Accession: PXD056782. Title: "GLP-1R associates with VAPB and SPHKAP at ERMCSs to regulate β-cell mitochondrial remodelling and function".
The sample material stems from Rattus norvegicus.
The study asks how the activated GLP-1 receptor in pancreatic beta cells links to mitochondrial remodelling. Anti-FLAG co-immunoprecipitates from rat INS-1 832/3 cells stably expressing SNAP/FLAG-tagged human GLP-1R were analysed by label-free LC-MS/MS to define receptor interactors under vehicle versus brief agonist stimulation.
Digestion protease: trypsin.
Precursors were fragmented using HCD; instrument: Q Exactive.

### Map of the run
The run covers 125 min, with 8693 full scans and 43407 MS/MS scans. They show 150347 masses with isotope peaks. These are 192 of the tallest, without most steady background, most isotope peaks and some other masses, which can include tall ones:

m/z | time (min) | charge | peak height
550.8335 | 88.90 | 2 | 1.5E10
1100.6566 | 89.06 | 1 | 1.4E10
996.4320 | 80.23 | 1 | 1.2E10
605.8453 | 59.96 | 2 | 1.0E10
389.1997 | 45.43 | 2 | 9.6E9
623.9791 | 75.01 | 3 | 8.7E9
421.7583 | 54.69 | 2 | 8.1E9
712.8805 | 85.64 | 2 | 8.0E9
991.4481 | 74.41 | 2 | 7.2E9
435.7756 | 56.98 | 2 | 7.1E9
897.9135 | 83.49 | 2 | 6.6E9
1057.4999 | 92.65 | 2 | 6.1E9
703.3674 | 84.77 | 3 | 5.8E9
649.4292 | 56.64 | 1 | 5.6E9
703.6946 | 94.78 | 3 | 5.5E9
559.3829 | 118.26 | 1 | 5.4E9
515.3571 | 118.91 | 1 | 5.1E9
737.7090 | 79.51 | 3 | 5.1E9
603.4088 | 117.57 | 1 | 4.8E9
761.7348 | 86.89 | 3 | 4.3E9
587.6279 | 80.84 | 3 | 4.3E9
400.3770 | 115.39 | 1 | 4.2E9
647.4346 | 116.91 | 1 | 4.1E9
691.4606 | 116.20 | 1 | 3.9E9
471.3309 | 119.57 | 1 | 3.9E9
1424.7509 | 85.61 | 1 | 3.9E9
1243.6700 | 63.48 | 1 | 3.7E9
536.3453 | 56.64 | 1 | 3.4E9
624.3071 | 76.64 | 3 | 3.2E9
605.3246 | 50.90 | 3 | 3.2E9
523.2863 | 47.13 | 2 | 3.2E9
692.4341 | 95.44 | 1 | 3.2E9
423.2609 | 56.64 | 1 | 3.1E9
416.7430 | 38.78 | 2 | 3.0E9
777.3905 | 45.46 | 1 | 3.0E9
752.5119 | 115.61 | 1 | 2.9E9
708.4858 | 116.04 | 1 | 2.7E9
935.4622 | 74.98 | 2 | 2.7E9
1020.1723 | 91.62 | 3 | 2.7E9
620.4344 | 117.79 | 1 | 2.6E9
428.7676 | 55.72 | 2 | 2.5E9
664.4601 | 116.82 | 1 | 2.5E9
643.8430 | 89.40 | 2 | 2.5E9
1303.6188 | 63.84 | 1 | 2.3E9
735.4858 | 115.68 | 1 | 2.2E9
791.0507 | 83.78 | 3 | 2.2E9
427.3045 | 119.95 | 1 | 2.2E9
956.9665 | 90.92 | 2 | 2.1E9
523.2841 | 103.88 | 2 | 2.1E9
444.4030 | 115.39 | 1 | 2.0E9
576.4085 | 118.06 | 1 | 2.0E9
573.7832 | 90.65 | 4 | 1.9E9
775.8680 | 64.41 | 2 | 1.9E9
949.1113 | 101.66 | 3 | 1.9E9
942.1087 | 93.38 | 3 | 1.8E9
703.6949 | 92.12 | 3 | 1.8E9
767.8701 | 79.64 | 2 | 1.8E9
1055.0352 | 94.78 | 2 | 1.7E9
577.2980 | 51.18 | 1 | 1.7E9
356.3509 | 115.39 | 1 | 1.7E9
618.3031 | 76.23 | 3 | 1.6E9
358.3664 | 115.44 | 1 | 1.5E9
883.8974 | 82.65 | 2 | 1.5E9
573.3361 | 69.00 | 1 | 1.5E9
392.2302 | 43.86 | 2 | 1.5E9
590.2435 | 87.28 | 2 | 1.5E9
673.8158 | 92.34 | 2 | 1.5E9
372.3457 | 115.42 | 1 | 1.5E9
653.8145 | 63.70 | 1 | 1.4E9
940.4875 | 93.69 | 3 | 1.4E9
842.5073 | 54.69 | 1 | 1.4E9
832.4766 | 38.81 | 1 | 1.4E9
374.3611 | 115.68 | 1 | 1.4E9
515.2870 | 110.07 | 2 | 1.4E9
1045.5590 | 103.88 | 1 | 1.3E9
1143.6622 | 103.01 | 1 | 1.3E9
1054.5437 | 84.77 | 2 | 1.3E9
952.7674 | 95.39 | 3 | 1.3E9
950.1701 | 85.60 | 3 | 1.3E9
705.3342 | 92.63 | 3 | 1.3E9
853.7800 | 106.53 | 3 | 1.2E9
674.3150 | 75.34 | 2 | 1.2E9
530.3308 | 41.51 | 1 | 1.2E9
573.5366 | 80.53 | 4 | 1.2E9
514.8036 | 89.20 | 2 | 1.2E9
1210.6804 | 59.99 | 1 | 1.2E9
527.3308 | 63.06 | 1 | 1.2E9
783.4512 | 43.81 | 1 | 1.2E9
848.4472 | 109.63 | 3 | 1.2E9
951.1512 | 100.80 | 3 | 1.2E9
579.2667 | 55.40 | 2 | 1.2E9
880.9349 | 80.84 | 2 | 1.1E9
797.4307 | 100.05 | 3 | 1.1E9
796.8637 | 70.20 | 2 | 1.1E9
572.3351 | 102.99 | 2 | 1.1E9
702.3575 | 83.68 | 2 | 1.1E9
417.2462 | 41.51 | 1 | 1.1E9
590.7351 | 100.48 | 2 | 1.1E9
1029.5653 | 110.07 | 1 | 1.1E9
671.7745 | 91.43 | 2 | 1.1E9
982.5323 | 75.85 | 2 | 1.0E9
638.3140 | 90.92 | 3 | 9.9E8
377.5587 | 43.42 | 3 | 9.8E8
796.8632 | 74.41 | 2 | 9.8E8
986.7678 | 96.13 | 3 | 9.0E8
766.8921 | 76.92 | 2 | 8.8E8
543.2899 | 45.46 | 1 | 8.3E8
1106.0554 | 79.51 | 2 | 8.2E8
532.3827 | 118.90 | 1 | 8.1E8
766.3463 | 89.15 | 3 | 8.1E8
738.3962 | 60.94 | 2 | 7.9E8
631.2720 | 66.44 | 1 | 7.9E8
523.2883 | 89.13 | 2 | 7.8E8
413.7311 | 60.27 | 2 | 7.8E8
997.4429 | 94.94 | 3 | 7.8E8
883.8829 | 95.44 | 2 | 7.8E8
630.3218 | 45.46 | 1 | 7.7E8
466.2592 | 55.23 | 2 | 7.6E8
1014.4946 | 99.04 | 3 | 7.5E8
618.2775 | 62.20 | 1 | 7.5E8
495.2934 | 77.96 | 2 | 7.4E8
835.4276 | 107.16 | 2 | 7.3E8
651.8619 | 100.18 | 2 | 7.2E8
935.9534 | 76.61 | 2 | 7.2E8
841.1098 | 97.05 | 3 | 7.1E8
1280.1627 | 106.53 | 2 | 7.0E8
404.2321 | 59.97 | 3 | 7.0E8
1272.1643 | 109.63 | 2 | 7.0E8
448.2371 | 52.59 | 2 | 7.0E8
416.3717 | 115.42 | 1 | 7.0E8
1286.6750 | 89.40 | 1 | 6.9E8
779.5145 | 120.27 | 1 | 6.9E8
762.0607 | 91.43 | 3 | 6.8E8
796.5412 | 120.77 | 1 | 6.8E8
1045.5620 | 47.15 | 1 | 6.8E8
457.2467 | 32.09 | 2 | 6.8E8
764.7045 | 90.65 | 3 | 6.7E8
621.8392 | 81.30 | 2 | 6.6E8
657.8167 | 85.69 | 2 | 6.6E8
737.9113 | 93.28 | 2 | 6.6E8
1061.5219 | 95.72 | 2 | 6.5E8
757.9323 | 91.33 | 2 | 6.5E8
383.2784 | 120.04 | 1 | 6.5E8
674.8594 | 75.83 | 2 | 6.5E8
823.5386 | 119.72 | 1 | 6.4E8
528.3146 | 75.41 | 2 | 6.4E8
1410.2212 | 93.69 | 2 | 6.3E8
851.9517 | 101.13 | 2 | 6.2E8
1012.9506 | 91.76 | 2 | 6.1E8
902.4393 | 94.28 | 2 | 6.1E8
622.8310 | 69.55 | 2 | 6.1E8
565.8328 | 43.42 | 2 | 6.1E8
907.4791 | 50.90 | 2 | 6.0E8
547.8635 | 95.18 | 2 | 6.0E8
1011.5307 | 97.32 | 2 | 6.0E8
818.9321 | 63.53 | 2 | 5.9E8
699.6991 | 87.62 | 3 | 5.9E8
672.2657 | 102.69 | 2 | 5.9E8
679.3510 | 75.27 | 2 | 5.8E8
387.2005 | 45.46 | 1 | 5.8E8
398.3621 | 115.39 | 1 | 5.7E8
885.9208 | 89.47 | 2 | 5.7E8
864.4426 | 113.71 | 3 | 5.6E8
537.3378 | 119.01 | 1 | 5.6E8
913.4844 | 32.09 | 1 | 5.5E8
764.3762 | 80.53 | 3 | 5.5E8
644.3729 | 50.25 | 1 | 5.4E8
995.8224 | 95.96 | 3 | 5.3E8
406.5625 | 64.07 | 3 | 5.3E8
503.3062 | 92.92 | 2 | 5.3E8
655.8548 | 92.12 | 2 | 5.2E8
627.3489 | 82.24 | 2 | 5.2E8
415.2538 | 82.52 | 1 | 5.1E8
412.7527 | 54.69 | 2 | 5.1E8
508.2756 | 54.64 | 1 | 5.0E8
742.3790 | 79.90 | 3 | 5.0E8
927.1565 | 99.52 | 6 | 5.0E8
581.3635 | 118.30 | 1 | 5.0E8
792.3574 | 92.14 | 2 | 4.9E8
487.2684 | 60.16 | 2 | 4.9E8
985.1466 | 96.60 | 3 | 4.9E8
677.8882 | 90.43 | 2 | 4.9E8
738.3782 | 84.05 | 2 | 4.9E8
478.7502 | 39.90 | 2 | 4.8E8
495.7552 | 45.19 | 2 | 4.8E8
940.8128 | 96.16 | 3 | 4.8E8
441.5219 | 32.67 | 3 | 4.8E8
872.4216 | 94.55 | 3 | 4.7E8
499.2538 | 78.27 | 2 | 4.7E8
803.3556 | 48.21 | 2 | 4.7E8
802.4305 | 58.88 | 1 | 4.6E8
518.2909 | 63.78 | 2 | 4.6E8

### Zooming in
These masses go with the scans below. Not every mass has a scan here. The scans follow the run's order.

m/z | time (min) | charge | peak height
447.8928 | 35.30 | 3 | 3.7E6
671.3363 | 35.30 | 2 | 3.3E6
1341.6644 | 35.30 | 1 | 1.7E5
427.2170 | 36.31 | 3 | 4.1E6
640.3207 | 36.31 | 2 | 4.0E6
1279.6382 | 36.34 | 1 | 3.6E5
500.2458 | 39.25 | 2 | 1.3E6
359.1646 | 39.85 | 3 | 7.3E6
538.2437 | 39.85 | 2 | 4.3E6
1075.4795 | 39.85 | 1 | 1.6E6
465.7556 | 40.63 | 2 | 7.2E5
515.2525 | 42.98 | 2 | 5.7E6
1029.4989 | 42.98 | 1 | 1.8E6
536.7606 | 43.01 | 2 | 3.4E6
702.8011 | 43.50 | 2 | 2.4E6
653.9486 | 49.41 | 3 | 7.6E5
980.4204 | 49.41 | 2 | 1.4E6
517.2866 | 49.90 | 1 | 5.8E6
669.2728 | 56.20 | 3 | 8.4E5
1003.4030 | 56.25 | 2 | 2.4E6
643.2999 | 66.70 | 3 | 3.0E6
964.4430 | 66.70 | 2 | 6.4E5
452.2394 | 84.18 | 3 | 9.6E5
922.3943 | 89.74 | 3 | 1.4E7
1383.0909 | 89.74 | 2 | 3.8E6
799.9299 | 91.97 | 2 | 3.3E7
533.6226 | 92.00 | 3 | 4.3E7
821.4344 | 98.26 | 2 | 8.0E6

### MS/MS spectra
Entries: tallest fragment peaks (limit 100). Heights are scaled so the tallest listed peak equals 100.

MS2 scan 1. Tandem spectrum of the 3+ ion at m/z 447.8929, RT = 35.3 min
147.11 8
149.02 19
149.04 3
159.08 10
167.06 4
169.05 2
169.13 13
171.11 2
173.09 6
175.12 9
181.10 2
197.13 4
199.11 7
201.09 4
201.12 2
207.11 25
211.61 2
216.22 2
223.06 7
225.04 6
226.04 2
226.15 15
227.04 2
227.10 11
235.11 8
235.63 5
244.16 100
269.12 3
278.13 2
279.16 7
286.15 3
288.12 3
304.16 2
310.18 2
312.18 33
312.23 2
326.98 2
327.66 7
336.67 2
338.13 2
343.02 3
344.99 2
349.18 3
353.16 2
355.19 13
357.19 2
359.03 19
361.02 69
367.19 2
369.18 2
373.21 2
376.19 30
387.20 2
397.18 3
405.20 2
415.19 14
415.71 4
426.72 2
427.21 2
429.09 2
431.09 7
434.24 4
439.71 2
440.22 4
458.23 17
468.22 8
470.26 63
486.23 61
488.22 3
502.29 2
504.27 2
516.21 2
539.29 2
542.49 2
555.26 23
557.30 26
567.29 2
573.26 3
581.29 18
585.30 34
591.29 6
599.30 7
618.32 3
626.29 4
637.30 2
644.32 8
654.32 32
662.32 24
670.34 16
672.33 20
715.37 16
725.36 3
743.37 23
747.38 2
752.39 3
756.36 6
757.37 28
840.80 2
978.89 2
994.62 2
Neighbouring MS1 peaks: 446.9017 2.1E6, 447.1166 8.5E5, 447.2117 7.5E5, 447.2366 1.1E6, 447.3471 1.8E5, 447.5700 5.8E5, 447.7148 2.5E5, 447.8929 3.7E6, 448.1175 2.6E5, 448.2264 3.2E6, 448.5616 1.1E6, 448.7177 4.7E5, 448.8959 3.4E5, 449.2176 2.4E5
What it could be:
- EREAVSAEPEPK [99%]
Interpreted peaks: 147.11 (y1); 244.16 (y2); 373.21 (y3); 470.26 (y4); 235.63 (y4++); 599.30 (y5); 670.34 (y6); 757.37 (y7); 286.15 (b2); 415.19 (b3); 486.23 (b4); 585.30 (b5); 672.33 (b6); 336.67 (b6++); 743.37 (b7); 226.15 (y2-H2O); 355.19 (y3-H2O); 581.29 (y5-H2O); 269.12 (b2-NH3); 397.18 (b3-H2O); 468.22 (b4-H2O); 235.11 (b4-NH3++); 567.29 (b5-H2O); 654.32 (b6-H2O); 327.66 (b6-H2O++); 725.36 (b7-H2O); 387.20 (a3); 458.23 (a4); 557.30 (a5); 715.37 (a7); 159.08 (int. SA); 171.11 (int. AV); 173.09 (int. EA-CO); 199.11 (int. EP-CO); 201.09 (int. EA); 227.10 (int. EP); 288.12 (int. SAE); 357.19 (int. REA)

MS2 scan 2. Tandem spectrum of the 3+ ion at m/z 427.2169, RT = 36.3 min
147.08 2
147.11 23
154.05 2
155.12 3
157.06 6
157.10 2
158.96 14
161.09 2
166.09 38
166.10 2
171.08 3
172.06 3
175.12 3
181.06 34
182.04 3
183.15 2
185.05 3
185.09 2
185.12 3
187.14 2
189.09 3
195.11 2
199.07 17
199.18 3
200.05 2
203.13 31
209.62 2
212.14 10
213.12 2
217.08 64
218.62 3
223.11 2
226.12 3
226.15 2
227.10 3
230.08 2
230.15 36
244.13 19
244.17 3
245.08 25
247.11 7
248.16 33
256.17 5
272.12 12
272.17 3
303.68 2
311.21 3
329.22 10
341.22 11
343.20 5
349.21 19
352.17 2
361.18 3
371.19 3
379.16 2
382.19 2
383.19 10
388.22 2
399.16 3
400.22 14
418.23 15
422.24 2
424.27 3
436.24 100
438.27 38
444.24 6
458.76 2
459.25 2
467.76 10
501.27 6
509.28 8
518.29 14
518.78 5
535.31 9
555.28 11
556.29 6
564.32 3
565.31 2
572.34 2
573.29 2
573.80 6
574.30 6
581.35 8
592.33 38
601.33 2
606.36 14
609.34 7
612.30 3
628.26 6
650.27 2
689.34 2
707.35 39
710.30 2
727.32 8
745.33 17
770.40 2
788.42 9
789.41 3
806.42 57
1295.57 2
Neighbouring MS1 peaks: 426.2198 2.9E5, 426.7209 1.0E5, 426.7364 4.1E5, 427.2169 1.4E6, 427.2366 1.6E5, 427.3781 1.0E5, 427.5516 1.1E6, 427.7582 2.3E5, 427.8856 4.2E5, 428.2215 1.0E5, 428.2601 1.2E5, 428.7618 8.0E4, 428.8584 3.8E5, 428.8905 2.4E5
What it could be:
- DETKVDGVSTTK [99%]
Interpreted peaks: 147.11 (y1); 248.16 (y2); 349.21 (y3); 436.24 (y4); 218.62 (y4++); 535.31 (y5); 592.33 (y6); 707.35 (y7); 806.42 (y8); 467.76 (y9++); 518.29 (y10++); 245.08 (b2); 573.29 (b5); 745.33 (b7); 230.15 (y2-H2O); 418.23 (y4-H2O); 209.62 (y4-H2O++); 689.34 (y7-H2O); 458.76 (y9-H2O++); 459.25 (y9-NH3++); 509.28 (y10-H2O++); 573.80 (y11-H2O++); 555.28 (b5-H2O); 727.32 (b7-H2O); 217.08 (a2); 157.10 (int. GV); 161.09 (int. ST-CO); 171.08 (int. ST-H2O); 189.09 (int. ST); 226.12 (int. GVS-H2O); 244.13 (int. GVS); 272.12 (int. VDG); 311.21 (int. TKV-H2O); 329.22 (int. TKV); 343.20 (int. KVD); 371.19 (int. VDGV); 400.22 (int. KVDG); 444.24 (int. TKVD); 574.30 (y11-H2O++ 13C)

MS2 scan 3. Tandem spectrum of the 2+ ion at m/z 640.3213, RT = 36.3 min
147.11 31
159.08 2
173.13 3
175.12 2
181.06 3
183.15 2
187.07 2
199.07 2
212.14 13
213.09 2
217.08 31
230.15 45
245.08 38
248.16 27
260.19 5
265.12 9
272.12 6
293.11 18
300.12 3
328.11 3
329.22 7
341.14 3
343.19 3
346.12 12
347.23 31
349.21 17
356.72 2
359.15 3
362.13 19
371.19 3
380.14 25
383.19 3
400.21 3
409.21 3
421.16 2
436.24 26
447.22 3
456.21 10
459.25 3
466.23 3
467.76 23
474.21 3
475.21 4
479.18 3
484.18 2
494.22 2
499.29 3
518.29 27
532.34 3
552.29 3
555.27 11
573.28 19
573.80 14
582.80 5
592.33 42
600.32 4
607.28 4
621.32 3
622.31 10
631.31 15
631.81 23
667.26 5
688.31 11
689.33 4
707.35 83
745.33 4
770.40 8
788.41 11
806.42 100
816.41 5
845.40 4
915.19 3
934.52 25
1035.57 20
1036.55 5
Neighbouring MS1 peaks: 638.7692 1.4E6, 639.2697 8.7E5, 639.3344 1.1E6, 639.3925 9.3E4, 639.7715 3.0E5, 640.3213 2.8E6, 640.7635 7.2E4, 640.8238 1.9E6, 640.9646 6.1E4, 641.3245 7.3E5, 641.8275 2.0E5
The same neutral mass as scan 2, in a different charge state and at about the same time. The peaks in common include scan 2's y2, y3, y4, y6, y7, y8, y9++ and y10++.
What it could be:
- DETKVDGVSTTK [99%]
Interpreted peaks: 147.11 (y1); 248.16 (y2); 349.21 (y3); 436.24 (y4); 592.33 (y6); 707.35 (y7); 806.42 (y8); 934.52 (y9); 467.76 (y9++); 1035.57 (y10); 518.29 (y10++); 582.80 (y11++); 245.08 (b2); 346.12 (b3); 474.21 (b4); 573.28 (b5); 688.31 (b6); 745.33 (b7); 230.15 (y2-H2O); 788.41 (y8-H2O); 459.25 (y9-NH3++); 573.80 (y11-H2O++); 328.11 (b3-H2O); 456.21 (b4-H2O); 555.27 (b5-H2O); 217.08 (a2); 631.31 (p-H2O++); 631.81 (p-NH3++); 272.12 (int. VDG); 329.22 (int. TKV); 343.19 (int. KVD); 359.15 (int. DGVS); 371.19 (int. VDGV); 400.21 (int. KVDG)

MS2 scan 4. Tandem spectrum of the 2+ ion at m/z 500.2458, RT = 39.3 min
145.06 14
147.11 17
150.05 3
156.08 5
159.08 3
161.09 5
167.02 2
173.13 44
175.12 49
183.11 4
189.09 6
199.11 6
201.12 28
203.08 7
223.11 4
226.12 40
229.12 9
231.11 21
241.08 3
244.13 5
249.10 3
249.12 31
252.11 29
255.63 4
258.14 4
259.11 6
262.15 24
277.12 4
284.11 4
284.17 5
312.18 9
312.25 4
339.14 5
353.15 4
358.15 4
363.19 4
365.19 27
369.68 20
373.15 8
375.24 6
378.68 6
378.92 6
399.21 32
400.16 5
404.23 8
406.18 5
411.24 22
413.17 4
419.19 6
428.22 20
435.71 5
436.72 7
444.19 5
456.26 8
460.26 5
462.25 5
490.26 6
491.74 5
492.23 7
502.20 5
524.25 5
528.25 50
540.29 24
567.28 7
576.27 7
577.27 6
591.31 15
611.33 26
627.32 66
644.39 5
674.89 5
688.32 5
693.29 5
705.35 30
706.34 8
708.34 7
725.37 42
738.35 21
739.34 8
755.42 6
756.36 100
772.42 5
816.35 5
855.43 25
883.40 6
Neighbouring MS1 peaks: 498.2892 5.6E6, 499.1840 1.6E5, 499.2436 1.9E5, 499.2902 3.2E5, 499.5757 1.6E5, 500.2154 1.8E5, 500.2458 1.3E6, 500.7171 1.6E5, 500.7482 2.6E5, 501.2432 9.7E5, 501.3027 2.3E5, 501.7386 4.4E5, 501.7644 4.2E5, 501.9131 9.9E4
What it could be:
- [+43.0058]-TVEVEHSR [90%]
Interpreted peaks: 175.12 (y1); 262.15 (y2); 399.21 (y3); 528.25 (y4); 627.32 (y5); 756.36 (y6); 378.68 (y6++); 855.43 (y7); 428.22 (y7++); 145.06 (b1); 244.13 (b2); 738.35 (b6); 369.68 (b6++); 255.63 (y4-H2O++); 739.34 (y6-NH3); 226.12 (b2-H2O); 491.74 (p-NH3++); 201.12 (int. VE-CO); 229.12 (int. VE)

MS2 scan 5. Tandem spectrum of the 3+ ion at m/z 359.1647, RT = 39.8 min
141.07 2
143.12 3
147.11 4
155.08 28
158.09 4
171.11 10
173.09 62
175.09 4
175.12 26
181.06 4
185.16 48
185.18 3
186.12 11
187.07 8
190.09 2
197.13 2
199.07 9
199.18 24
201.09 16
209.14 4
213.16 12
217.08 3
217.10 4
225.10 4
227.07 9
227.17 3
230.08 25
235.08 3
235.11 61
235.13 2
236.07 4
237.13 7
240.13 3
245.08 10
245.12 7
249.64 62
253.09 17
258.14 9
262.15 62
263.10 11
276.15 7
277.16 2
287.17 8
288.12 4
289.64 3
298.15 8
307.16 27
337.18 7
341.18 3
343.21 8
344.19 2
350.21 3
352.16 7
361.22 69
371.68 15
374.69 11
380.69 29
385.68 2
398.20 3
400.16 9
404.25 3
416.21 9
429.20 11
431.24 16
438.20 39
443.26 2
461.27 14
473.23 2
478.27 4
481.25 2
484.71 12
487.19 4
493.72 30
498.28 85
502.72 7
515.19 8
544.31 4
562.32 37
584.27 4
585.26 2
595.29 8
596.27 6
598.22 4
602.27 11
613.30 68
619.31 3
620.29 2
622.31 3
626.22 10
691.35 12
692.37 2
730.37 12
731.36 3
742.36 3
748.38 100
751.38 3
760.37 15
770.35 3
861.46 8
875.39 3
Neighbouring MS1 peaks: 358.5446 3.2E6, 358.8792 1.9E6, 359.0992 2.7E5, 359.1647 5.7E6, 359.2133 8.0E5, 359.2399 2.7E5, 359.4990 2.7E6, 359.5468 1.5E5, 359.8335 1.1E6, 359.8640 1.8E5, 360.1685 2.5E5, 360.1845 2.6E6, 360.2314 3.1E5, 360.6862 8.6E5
What it could be:
- AEDFDHVSR [99%]
Interpreted peaks: 175.12 (y1); 262.15 (y2); 361.22 (y3); 498.28 (y4); 249.64 (y4++); 613.30 (y5); 307.16 (y5++); 760.37 (y6); 380.69 (y6++); 875.39 (y7); 438.20 (y7++); 502.72 (y8++); 201.09 (b2); 158.09 (y1-NH3); 245.12 (y2-NH3); 343.21 (y3-H2O); 344.19 (y3-NH3); 481.25 (y4-NH3); 595.29 (y5-H2O); 596.27 (y5-NH3); 298.15 (y5-H2O++); 742.36 (y6-H2O); 371.68 (y6-H2O++); 429.20 (y7-H2O++); 493.72 (y8-H2O++); 173.09 (a2); 288.12 (a3); 209.14 (int. HV-CO); 217.08 (int. ED-CO); 225.10 (int. DH-CO); 227.07 (int. ED-H2O); 235.11 (int. DF-CO); 237.13 (int. HV); 245.08 (int. ED); 253.09 (int. DH); 263.10 (int. DF); 352.16 (int. DHV); 400.16 (int. FDH); 515.19 (int. DFDH)
Likely interfering peptide: VLLGETGKEK/3 at m/z 358.54, with 147.11 (y1); 213.16 (b2); 276.15 (y2); 404.25 (y3); 461.27 (y4); 562.32 (y5); 748.38 (y7); 861.46 (y8)

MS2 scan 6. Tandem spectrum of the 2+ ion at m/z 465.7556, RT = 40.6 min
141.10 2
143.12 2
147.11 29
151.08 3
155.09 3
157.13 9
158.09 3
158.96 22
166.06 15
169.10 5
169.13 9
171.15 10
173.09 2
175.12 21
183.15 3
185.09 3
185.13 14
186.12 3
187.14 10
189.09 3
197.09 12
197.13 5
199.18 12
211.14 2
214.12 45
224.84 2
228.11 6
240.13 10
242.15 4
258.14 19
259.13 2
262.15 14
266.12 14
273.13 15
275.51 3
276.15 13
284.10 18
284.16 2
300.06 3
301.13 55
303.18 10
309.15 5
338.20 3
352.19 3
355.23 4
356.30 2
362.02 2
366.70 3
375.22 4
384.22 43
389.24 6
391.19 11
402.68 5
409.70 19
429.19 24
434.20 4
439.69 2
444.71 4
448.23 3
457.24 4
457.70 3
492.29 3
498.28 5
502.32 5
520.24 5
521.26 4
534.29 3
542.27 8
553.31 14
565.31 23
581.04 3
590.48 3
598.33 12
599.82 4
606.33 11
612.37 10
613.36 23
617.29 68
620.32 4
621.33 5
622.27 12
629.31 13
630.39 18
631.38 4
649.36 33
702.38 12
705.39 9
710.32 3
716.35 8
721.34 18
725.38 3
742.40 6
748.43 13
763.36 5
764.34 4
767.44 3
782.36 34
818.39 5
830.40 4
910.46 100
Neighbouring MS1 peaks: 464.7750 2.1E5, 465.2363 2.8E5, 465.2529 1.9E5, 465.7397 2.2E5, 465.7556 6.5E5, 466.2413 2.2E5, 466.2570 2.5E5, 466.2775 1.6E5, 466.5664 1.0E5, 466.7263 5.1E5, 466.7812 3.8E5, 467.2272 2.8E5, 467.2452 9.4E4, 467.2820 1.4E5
What it could be:
- YHQLLEK [99%]
Interpreted peaks: 147.11 (y1); 276.15 (y2); 389.24 (y3); 502.32 (y4); 767.44 (y6); 384.22 (y6++); 301.13 (b2); 429.19 (b3); 542.27 (b4); 258.14 (y2-H2O); 259.13 (y2-NH3); 612.37 (y5-H2O); 613.36 (y5-NH3); 375.22 (y6-H2O++); 273.13 (a2); 457.24 (p-NH3++); 355.23 (int. QLL); 492.29 (int. HQLL)

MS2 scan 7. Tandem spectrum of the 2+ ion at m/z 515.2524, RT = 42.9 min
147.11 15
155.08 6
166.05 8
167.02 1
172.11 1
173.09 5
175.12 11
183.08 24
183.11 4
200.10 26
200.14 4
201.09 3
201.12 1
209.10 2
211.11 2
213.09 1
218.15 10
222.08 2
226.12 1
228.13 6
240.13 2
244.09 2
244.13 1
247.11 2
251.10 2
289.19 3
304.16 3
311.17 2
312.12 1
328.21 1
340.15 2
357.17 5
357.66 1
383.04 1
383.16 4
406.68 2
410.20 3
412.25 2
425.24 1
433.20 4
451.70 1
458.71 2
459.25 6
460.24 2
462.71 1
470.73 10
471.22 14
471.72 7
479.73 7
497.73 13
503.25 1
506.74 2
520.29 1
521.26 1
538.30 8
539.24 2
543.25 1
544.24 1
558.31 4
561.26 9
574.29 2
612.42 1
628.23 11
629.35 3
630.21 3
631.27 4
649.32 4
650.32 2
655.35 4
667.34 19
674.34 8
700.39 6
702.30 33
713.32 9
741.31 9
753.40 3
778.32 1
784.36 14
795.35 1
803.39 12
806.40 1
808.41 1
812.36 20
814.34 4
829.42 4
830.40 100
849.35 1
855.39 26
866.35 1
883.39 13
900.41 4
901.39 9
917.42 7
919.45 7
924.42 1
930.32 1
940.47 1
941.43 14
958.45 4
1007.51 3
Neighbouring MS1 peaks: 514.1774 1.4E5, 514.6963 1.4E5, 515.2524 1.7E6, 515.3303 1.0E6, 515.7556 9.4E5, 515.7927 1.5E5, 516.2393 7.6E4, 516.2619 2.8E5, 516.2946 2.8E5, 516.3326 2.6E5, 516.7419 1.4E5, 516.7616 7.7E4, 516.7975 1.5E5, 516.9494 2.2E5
What it could be:
- AQYENIAAK plus a sodium ion in place of a proton (+21.982 Da), site not determined [90%]
Interpreted peaks: 147.11 (y1); 218.15 (y2); 289.19 (y3); 667.34 (y6); 830.40 (y7); 958.45 (y8); 479.73 (y8++); 200.10 (b2); 628.23 (b5); 741.31 (b6); 883.39 (b8); 200.14 (y2-H2O); 201.12 (y2-NH3); 649.32 (y6-H2O); 941.43 (y8-NH3); 470.73 (y8-H2O++); 471.22 (y8-NH3++); 183.08 (b2-NH3); 866.35 (b8-NH3); 172.11 (a2); 713.32 (a6); 855.39 (a8); 506.74 (p-NH3++); 228.13 (int. NI)

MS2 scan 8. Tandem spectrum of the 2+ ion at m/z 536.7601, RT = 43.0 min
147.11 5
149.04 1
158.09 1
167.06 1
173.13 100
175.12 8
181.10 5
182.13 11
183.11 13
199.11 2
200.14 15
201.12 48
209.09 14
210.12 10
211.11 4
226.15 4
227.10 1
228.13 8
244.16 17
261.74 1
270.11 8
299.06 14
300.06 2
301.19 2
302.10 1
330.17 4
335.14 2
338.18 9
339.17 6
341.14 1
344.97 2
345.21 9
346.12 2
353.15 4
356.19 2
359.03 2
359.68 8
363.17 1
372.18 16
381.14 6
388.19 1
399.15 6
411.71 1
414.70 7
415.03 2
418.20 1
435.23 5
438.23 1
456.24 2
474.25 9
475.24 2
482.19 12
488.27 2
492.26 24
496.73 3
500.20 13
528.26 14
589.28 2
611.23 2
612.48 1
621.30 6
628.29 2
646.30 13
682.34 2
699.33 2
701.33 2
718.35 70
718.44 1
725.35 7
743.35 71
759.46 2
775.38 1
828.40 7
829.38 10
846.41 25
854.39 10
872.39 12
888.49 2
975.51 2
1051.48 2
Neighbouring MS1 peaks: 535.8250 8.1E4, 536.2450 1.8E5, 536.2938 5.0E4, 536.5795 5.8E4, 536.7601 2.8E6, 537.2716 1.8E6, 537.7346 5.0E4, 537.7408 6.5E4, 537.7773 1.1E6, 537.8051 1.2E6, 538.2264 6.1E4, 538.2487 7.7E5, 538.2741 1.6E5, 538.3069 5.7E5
What it could be:
- SLEPGDETPK [99%]
Interpreted peaks: 147.11 (y1); 244.16 (y2); 345.21 (y3); 474.25 (y4); 589.28 (y5); 646.30 (y6); 743.35 (y7); 372.18 (y7++); 872.39 (y8); 201.12 (b2); 330.17 (b3); 226.15 (y2-H2O); 456.24 (y4-H2O); 628.29 (y6-H2O); 725.35 (y7-H2O); 363.17 (y7-H2O++); 854.39 (y8-H2O); 183.11 (b2-H2O); 173.13 (a2); 181.10 (int. TP-H2O); 199.11 (int. TP); 209.09 (int. EP-H2O); 227.10 (int. EP); 270.11 (int. PGD); 302.10 (int. GDE); 346.12 (int. DET); 399.15 (int. EPGD); 500.20 (int. PGDET)

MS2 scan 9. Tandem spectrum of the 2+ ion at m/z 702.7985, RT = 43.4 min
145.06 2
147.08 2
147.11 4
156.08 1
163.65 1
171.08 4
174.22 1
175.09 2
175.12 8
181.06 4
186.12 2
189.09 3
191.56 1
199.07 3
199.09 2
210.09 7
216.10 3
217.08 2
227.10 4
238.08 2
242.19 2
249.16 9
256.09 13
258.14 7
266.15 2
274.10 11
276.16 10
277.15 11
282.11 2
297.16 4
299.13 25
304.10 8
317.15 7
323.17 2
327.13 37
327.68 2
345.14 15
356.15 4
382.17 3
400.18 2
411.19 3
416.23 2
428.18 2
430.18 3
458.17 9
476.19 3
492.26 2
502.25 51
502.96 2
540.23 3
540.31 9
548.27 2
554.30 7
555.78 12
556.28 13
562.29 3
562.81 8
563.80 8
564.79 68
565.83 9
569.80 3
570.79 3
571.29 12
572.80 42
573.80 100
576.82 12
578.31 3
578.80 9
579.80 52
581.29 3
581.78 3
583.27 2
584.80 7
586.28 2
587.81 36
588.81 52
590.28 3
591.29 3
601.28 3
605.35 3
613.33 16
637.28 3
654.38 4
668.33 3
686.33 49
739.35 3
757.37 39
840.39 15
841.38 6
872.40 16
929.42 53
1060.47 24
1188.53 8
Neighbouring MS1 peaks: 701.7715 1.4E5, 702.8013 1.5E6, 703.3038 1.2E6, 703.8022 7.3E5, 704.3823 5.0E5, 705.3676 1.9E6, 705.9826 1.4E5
What it could be:
- ESGAMGDAPSPEEK [99%]
Interpreted peaks: 147.11 (y1); 276.16 (y2); 502.25 (y4); 686.33 (y6); 757.37 (y7); 872.40 (y8); 929.42 (y9); 1060.47 (y10); 1188.53 (y12); 217.08 (b2); 274.10 (b3); 345.14 (b4); 476.19 (b5); 258.14 (y2-H2O); 668.33 (y6-H2O); 739.35 (y7-H2O); 199.07 (b2-H2O); 256.09 (b3-H2O); 327.13 (b4-H2O); 458.17 (b5-H2O); 189.09 (a2); 317.15 (a4); 216.10 (int. SGA); 304.10 (int. MGD); 411.19 (int. PSPE); 540.23 (int. PSPEE)

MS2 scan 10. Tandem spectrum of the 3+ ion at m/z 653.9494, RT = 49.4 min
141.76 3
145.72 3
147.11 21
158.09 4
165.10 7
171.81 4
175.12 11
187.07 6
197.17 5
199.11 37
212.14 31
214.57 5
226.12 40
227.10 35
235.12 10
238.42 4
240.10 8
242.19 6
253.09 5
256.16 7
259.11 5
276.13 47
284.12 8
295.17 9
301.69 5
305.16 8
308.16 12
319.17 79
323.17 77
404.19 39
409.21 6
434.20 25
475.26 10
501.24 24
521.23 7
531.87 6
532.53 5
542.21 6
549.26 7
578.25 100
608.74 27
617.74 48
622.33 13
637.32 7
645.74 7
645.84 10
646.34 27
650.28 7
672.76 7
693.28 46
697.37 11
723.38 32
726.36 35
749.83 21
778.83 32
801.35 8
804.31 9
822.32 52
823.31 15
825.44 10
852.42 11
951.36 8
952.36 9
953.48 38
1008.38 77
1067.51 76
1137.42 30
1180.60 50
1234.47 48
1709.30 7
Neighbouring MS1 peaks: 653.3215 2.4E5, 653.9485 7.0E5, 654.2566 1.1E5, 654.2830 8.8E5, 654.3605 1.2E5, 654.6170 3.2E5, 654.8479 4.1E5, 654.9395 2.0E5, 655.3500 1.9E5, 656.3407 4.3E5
What it could be:
- FQQPPQPEGEEDGSDGSR [99%]
Interpreted peaks: 175.12 (y1); 319.17 (y3); 434.20 (y4); 521.23 (y5); 578.25 (y6); 693.28 (y7); 822.32 (y8); 951.36 (y9); 1008.38 (y10); 1137.42 (y11); 1234.47 (y12); 617.74 (y12++); 778.83 (y15++); 276.13 (b2); 404.19 (b3); 501.24 (b4); 726.36 (b6); 158.09 (y1-NH3); 804.31 (y8-H2O); 608.74 (y12-H2O++); 672.76 (y13-H2O++); 259.11 (b2-NH3); 187.07 (int. EG); 199.11 (int. PE-CO); 226.12 (int. QP); 227.10 (int. PE); 284.12 (int. PEG); 323.17 (int. QPP); 542.21 (int. PEGEE); 549.26 (int. PPQPE); 952.36 (y9 13C)

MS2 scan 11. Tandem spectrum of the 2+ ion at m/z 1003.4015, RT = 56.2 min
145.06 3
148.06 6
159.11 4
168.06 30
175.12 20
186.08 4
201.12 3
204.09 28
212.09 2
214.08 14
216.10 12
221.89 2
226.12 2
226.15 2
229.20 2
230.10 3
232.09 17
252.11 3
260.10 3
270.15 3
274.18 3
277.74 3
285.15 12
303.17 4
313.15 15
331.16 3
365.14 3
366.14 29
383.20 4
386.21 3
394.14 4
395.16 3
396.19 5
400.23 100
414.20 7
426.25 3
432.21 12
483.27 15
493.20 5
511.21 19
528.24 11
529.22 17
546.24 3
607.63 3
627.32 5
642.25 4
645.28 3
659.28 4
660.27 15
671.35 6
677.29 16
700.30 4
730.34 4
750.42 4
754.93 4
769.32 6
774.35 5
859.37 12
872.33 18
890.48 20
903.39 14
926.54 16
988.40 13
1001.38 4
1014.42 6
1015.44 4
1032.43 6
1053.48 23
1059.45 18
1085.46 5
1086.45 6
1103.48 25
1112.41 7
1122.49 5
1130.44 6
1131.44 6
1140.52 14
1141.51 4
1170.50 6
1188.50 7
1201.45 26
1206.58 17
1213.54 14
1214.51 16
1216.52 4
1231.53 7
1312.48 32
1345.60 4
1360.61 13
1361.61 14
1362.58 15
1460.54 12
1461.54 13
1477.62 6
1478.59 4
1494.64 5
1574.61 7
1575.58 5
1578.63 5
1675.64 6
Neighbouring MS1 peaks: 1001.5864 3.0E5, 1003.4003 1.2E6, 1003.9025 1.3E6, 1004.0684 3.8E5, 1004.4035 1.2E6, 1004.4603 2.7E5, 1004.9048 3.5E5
What it could be:
- SGSVTNMQAEECSTT[+79.9663]PQR [90%]
- SGSVTNMQAEECS[+79.9663]TTPQR [5%]
Positional isomers that this scan does not fully resolve.
Interpreted peaks (top candidate): 175.12 (y1); 400.23 (y3); 769.32 (y6); 872.33 (y7); 1001.38 (y8); 1201.45 (y10); 1460.54 (y12); 1675.64 (y14); 145.06 (b2); 232.09 (b3); 331.16 (b4); 432.21 (b5); 677.29 (b7); 383.20 (y3-NH3); 483.27 (y4-H3PO4); 671.35 (y6-H3PO4); 774.35 (y7-H3PO4); 903.39 (y8-H3PO4); 1032.43 (y9-H3PO4); 1112.41 (y9-H2O); 1103.48 (y10-H3PO4); 1231.53 (y11-H3PO4); 1312.48 (y11-NH3); 1362.58 (y12-H3PO4); 214.08 (b3-H2O); 313.15 (b4-H2O); 414.20 (b5-H2O); 528.24 (b6-H2O); 529.22 (b6-NH3); 659.28 (b7-H2O); 660.27 (b7-NH3); 859.37 (b9-NH3); 988.40 (b10-NH3); 201.12 (int. VT); 216.10 (int. TN); 226.12 (int. PQ); 260.10 (int. MQ); 1461.54 (y12 13C)

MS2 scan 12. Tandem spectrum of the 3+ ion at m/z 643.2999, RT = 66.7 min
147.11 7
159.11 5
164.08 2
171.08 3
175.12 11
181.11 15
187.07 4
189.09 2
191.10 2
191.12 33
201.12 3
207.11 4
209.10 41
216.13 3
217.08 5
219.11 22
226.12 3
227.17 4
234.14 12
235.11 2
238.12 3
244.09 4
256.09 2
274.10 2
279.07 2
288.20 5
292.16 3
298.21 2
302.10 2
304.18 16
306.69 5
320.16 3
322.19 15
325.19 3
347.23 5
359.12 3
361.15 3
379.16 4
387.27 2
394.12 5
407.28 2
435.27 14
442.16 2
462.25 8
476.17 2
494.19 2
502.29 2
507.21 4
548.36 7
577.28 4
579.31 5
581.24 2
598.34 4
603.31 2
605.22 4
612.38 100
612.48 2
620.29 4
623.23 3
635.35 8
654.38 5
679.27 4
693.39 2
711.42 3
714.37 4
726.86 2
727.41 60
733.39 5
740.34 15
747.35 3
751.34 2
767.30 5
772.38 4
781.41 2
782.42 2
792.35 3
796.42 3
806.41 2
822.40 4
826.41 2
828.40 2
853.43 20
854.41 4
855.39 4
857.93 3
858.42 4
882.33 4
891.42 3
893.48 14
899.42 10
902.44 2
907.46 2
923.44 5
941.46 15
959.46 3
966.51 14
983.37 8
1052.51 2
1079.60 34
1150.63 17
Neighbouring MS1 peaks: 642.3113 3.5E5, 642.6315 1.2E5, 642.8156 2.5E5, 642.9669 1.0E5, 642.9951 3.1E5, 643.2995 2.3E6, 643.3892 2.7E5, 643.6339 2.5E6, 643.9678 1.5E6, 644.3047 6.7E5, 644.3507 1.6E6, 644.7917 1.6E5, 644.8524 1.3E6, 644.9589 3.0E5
What it could be:
- FATDGEGYKPC[+31.9898]DPQVIR [85%]
Interpreted peaks: 175.12 (y1); 288.20 (y2); 387.27 (y3); 612.38 (y5); 306.69 (y5++); 727.41 (y6); 959.46 (y8); 747.35 (y13++); 855.39 (y15++); 219.11 (b2); 320.16 (b3); 191.12 (a2); 292.16 (a3); 244.09 (int. GEG); 256.09 (int. TDG-H2O); 274.10 (int. TDG); 302.10 (int. DGE); 325.19 (int. PQV); 359.12 (int. DGEG); 361.15 (int. KPC[+31.9898])

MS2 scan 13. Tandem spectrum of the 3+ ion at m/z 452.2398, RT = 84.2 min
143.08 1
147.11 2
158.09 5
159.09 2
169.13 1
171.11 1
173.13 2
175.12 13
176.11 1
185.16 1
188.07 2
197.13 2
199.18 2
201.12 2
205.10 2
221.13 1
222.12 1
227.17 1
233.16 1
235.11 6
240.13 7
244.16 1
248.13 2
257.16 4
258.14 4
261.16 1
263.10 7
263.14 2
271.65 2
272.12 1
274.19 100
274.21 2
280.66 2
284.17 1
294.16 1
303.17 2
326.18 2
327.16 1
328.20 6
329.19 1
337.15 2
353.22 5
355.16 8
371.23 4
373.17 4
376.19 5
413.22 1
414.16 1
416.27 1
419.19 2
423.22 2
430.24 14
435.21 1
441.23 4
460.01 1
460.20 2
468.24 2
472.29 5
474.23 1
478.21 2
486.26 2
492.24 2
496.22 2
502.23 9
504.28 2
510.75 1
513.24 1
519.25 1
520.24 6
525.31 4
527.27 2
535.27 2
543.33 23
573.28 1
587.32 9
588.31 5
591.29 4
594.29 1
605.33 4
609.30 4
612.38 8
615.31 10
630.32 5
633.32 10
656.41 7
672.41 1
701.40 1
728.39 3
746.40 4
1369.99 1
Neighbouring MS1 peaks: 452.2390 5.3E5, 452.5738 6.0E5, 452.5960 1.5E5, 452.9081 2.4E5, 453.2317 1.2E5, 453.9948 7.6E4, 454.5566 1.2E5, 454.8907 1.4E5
What it could be:
- EKDFIILSC[+31.9898]VR [90%]
Interpreted peaks: 175.12 (y1); 274.19 (y2); 205.10 (y3++); 496.22 (y4); 609.30 (y5); 258.14 (b2); 373.17 (b3); 520.24 (b4); 633.32 (b5); 746.40 (b6); 158.09 (y1-NH3); 257.16 (y2-NH3); 478.21 (y4-H2O); 591.29 (y5-H2O); 240.13 (b2-H2O); 355.16 (b3-H2O); 502.23 (b4-H2O); 615.31 (b5-H2O); 492.24 (a4); 605.33 (a5); 173.13 (int. LS-CO); 199.18 (int. II-CO); 201.12 (int. LS); 227.17 (int. II); 233.16 (int. FI-CO); 235.11 (int. DF-CO); 261.16 (int. FI); 263.10 (int. DF); 376.19 (int. DFI); 504.28 (int. KDFI)

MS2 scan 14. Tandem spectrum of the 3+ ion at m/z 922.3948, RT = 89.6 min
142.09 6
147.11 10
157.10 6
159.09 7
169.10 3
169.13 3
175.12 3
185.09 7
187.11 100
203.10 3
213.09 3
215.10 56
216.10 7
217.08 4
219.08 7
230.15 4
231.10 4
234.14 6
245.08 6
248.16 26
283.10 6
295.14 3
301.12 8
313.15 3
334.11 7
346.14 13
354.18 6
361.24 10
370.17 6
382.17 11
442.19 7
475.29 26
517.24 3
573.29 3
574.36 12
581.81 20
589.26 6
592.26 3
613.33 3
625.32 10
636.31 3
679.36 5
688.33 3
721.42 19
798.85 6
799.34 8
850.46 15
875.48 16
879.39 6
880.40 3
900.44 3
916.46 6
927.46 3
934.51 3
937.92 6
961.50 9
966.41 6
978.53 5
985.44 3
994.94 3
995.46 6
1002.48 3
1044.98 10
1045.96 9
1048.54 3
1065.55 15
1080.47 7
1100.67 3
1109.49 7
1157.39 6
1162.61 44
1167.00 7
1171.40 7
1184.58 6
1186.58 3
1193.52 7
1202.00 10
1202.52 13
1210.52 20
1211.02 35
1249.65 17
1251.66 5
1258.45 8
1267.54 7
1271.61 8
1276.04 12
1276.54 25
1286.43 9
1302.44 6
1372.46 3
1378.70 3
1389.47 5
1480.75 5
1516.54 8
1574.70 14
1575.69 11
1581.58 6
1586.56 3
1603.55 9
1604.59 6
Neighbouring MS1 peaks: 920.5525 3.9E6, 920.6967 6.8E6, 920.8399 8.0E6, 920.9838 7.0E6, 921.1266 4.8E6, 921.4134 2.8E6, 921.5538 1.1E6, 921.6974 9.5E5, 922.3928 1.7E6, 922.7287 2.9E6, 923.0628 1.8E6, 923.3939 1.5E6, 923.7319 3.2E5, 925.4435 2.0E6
What it could be:
- DVMSDETNNEETESPSQEFVNITK + a sodium ion in place of a proton (+21.982 Da) (site open) [90%]
Interpreted peaks: 147.11 (y1); 248.16 (y2); 361.24 (y3); 475.29 (y4); 574.36 (y5); 721.42 (y6); 850.46 (y7); 978.53 (y8); 1065.55 (y9); 1162.61 (y10); 581.81 (y10++); 1249.65 (y11); 625.32 (y11++); 1378.70 (y12); 880.40 (y15++); 1044.98 (y18++); 1109.49 (y19++); 1167.00 (y20++); 1210.52 (y21++); 1276.04 (y22++); 215.10 (b2); 346.14 (b3); 1157.39 (b10); 1286.43 (b11); 1516.54 (b13); 1603.55 (b14); 230.15 (y2-H2O); 961.50 (y8-NH3); 1048.54 (y9-NH3); 573.29 (y10-NH3++); 985.44 (y17-H2O++); 1202.00 (y21-NH3++); 1267.54 (y22-NH3++); 1586.56 (b14-NH3); 187.11 (a2); 1258.45 (a11); 157.10 (int. SP-CO); 185.09 (int. SP); 203.10 (int. ET-CO); 213.09 (int. ET-H2O); 217.08 (int. ES); 219.08 (int. MS); 231.10 (int. ET); 245.08 (int. DE); 295.14 (int. PSQ-H2O); 313.15 (int. PSQ); 334.11 (int. MSD); 442.19 (int. PSQE); 589.26 (int. PSQEF); 688.33 (int. PSQEFV); 1211.02 (y21++ 13C); 1276.54 (y22++ 13C)

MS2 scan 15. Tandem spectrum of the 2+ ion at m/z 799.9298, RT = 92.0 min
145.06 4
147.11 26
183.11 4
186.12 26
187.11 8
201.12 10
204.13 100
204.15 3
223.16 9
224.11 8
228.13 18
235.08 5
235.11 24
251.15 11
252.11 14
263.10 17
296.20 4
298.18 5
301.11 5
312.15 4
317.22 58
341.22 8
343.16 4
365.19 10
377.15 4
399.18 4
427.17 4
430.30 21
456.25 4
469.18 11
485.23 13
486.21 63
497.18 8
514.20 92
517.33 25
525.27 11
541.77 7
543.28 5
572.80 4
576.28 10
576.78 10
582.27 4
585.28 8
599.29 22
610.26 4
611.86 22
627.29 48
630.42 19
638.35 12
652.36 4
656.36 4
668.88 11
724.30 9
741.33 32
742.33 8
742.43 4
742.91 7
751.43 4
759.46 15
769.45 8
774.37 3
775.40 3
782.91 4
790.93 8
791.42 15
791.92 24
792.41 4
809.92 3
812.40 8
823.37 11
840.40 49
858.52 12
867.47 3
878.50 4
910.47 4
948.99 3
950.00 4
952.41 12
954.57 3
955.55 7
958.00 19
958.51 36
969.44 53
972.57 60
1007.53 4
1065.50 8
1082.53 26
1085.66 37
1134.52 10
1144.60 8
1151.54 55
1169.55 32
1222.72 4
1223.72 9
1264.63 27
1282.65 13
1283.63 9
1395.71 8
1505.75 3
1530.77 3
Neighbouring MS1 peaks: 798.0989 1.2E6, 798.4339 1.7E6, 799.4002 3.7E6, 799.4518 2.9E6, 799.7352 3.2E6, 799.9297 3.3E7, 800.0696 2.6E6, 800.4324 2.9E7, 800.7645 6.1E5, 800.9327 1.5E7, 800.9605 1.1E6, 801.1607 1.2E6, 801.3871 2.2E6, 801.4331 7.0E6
What it could be:
- DFNHINVELSLLGK [99%]
Interpreted peaks: 147.11 (y1); 204.13 (y2); 317.22 (y3); 430.30 (y4); 517.33 (y5); 630.42 (y6); 759.46 (y7); 858.52 (y8); 972.57 (y9); 1085.66 (y10); 1222.72 (y11); 611.86 (y11++); 668.88 (y12++); 263.10 (b2); 377.15 (b3); 514.20 (b4); 627.29 (b5); 741.33 (b6); 840.40 (b7); 969.44 (b8); 485.23 (b8++); 1082.53 (b9); 541.77 (b9++); 1169.55 (b10); 585.28 (b10++); 1282.65 (b11); 186.12 (y2-H2O); 187.11 (y2-NH3); 742.43 (y7-NH3); 954.57 (y9-H2O); 955.55 (y9-NH3); 497.18 (b4-NH3); 610.26 (b5-NH3); 724.30 (b6-NH3); 823.37 (b7-NH3); 952.41 (b8-NH3); 1065.50 (b9-NH3); 1151.54 (b10-H2O); 576.28 (b10-H2O++); 1264.63 (b11-H2O); 235.11 (a2); 486.21 (a4); 599.29 (a5); 790.93 (p-H2O++); 791.42 (p-NH3++); 183.11 (int. LS-H2O); 201.12 (int. LS); 223.16 (int. HI-CO); 224.11 (int. NH-CO); 228.13 (int. IN); 251.15 (int. HI); 252.11 (int. NH); 343.16 (int. NVE); 365.19 (int. NHI); 399.18 (int. FNH); 456.25 (int. INVE); 576.78 (b10-H2O++ 13C); 791.92 (p-NH3++ 13C)

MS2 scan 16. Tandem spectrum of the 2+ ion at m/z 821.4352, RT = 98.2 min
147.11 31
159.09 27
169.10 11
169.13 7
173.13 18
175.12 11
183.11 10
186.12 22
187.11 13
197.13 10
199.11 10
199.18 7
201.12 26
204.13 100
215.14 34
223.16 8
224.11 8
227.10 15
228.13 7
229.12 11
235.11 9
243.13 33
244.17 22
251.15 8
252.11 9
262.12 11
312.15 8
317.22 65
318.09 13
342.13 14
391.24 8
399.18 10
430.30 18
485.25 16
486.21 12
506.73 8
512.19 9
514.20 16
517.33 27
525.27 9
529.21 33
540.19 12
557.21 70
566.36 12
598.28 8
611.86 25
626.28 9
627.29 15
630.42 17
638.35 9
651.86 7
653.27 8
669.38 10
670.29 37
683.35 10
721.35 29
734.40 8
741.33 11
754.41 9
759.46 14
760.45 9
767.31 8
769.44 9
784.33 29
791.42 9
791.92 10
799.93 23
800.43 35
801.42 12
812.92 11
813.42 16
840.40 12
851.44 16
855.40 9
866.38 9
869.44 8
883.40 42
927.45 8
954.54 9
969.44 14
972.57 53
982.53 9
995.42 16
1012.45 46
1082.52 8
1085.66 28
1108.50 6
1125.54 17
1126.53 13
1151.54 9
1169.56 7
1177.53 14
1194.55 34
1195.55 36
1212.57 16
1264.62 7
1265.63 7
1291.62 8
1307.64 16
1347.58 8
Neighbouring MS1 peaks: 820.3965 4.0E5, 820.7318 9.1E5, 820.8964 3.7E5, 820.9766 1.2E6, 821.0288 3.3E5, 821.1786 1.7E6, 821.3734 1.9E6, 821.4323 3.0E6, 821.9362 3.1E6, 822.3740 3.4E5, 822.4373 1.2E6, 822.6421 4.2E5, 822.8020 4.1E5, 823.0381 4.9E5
Compared with scan 15, this peptide measures about 43.01 Da heavier. Shared peaks include that scan's y3, y4, y5, y6, y7, y9, y10 and y11++. Moved by the same mass: scan 15's b4 to 557.21, b5 to 670.29, b6 to 784.33, b7 to 883.40, b8 to 1012.45.
What it could be:
- [+43.0058]-DFNHINVELSLLGK [50%]
Interpreted peaks: 147.11 (y1); 204.13 (y2); 317.22 (y3); 430.30 (y4); 517.33 (y5); 630.42 (y6); 759.46 (y7); 972.57 (y9); 1085.66 (y10); 611.86 (y11++); 557.21 (b4); 670.29 (b5); 784.33 (b6); 883.40 (b7); 1012.45 (b8); 506.73 (b8++); 1125.54 (b9); 1212.57 (b10); 186.12 (y2-H2O); 187.11 (y2-NH3); 540.19 (b4-NH3); 653.27 (b5-NH3); 767.31 (b6-NH3); 866.38 (b7-NH3); 995.42 (b8-NH3); 1108.50 (b9-NH3); 1194.55 (b10-H2O); 1195.55 (b10-NH3); 598.28 (b10-NH3++); 1307.64 (b11-H2O); 529.21 (a4); 812.92 (p-NH3++); 173.13 (int. LS-CO); 183.11 (int. LS-H2O); 201.12 (int. LS); 215.14 (int. EL-CO); 223.16 (int. HI-CO); 224.11 (int. NH-CO); 228.13 (int. IN); 229.12 (int. VE); 243.13 (int. EL); 251.15 (int. HI); 252.11 (int. NH); 262.12 (int. FN); 399.18 (int. FNH); 813.42 (p-NH3++ 13C)

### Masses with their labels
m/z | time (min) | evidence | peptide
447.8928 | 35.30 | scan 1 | EREAVSAEPEPK
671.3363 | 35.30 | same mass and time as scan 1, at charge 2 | EREAVSAEPEPK
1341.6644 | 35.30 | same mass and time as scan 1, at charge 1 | EREAVSAEPEPK
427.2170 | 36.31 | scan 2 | DETKVDGVSTTK
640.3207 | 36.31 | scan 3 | DETKVDGVSTTK
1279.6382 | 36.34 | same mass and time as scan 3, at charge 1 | DETKVDGVSTTK
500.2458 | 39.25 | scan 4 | [+43.0058]-TVEVEHSR
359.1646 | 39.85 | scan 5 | AEDFDHVSR
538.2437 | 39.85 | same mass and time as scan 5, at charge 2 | AEDFDHVSR
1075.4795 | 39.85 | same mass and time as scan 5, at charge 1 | AEDFDHVSR
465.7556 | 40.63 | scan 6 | YHQLLEK
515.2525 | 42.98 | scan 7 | AQYENIAAK + a sodium ion in place of a proton (+21.982 Da) (site open)
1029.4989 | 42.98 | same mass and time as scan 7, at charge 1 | AQYENIAAK with a sodium ion in place of a proton (+21.982 Da) (unlocalised)
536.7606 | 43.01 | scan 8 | SLEPGDETPK
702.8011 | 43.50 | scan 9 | ESGAMGDAPSPEEK
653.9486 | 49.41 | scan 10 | FQQPPQPEGEEDGSDGSR
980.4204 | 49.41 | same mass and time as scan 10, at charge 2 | FQQPPQPEGEEDGSDGSR
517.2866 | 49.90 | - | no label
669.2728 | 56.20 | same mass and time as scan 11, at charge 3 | SGSVTNMQAEECSTT[+79.9663]PQR (site uncertain)
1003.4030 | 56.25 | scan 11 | SGSVTNMQAEECSTT[+79.9663]PQR (site uncertain)
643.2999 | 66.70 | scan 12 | FATDGEGYKPC[+31.9898]DPQVIR
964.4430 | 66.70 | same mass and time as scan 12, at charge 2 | FATDGEGYKPC[+31.9898]DPQVIR
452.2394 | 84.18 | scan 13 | EKDFIILSC[+31.9898]VR
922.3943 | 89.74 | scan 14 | DVMSDETNNEETESPSQEFVNITK, carrying a sodium ion in place of a proton (+21.982 Da) at an undetermined site
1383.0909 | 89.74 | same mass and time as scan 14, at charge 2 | DVMSDETNNEETESPSQEFVNITK plus a sodium ion in place of a proton (+21.982 Da), site not determined
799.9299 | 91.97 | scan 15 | DFNHINVELSLLGK
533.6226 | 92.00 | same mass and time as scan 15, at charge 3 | DFNHINVELSLLGK
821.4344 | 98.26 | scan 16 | [+43.0058]-DFNHINVELSLLGK (uncertain)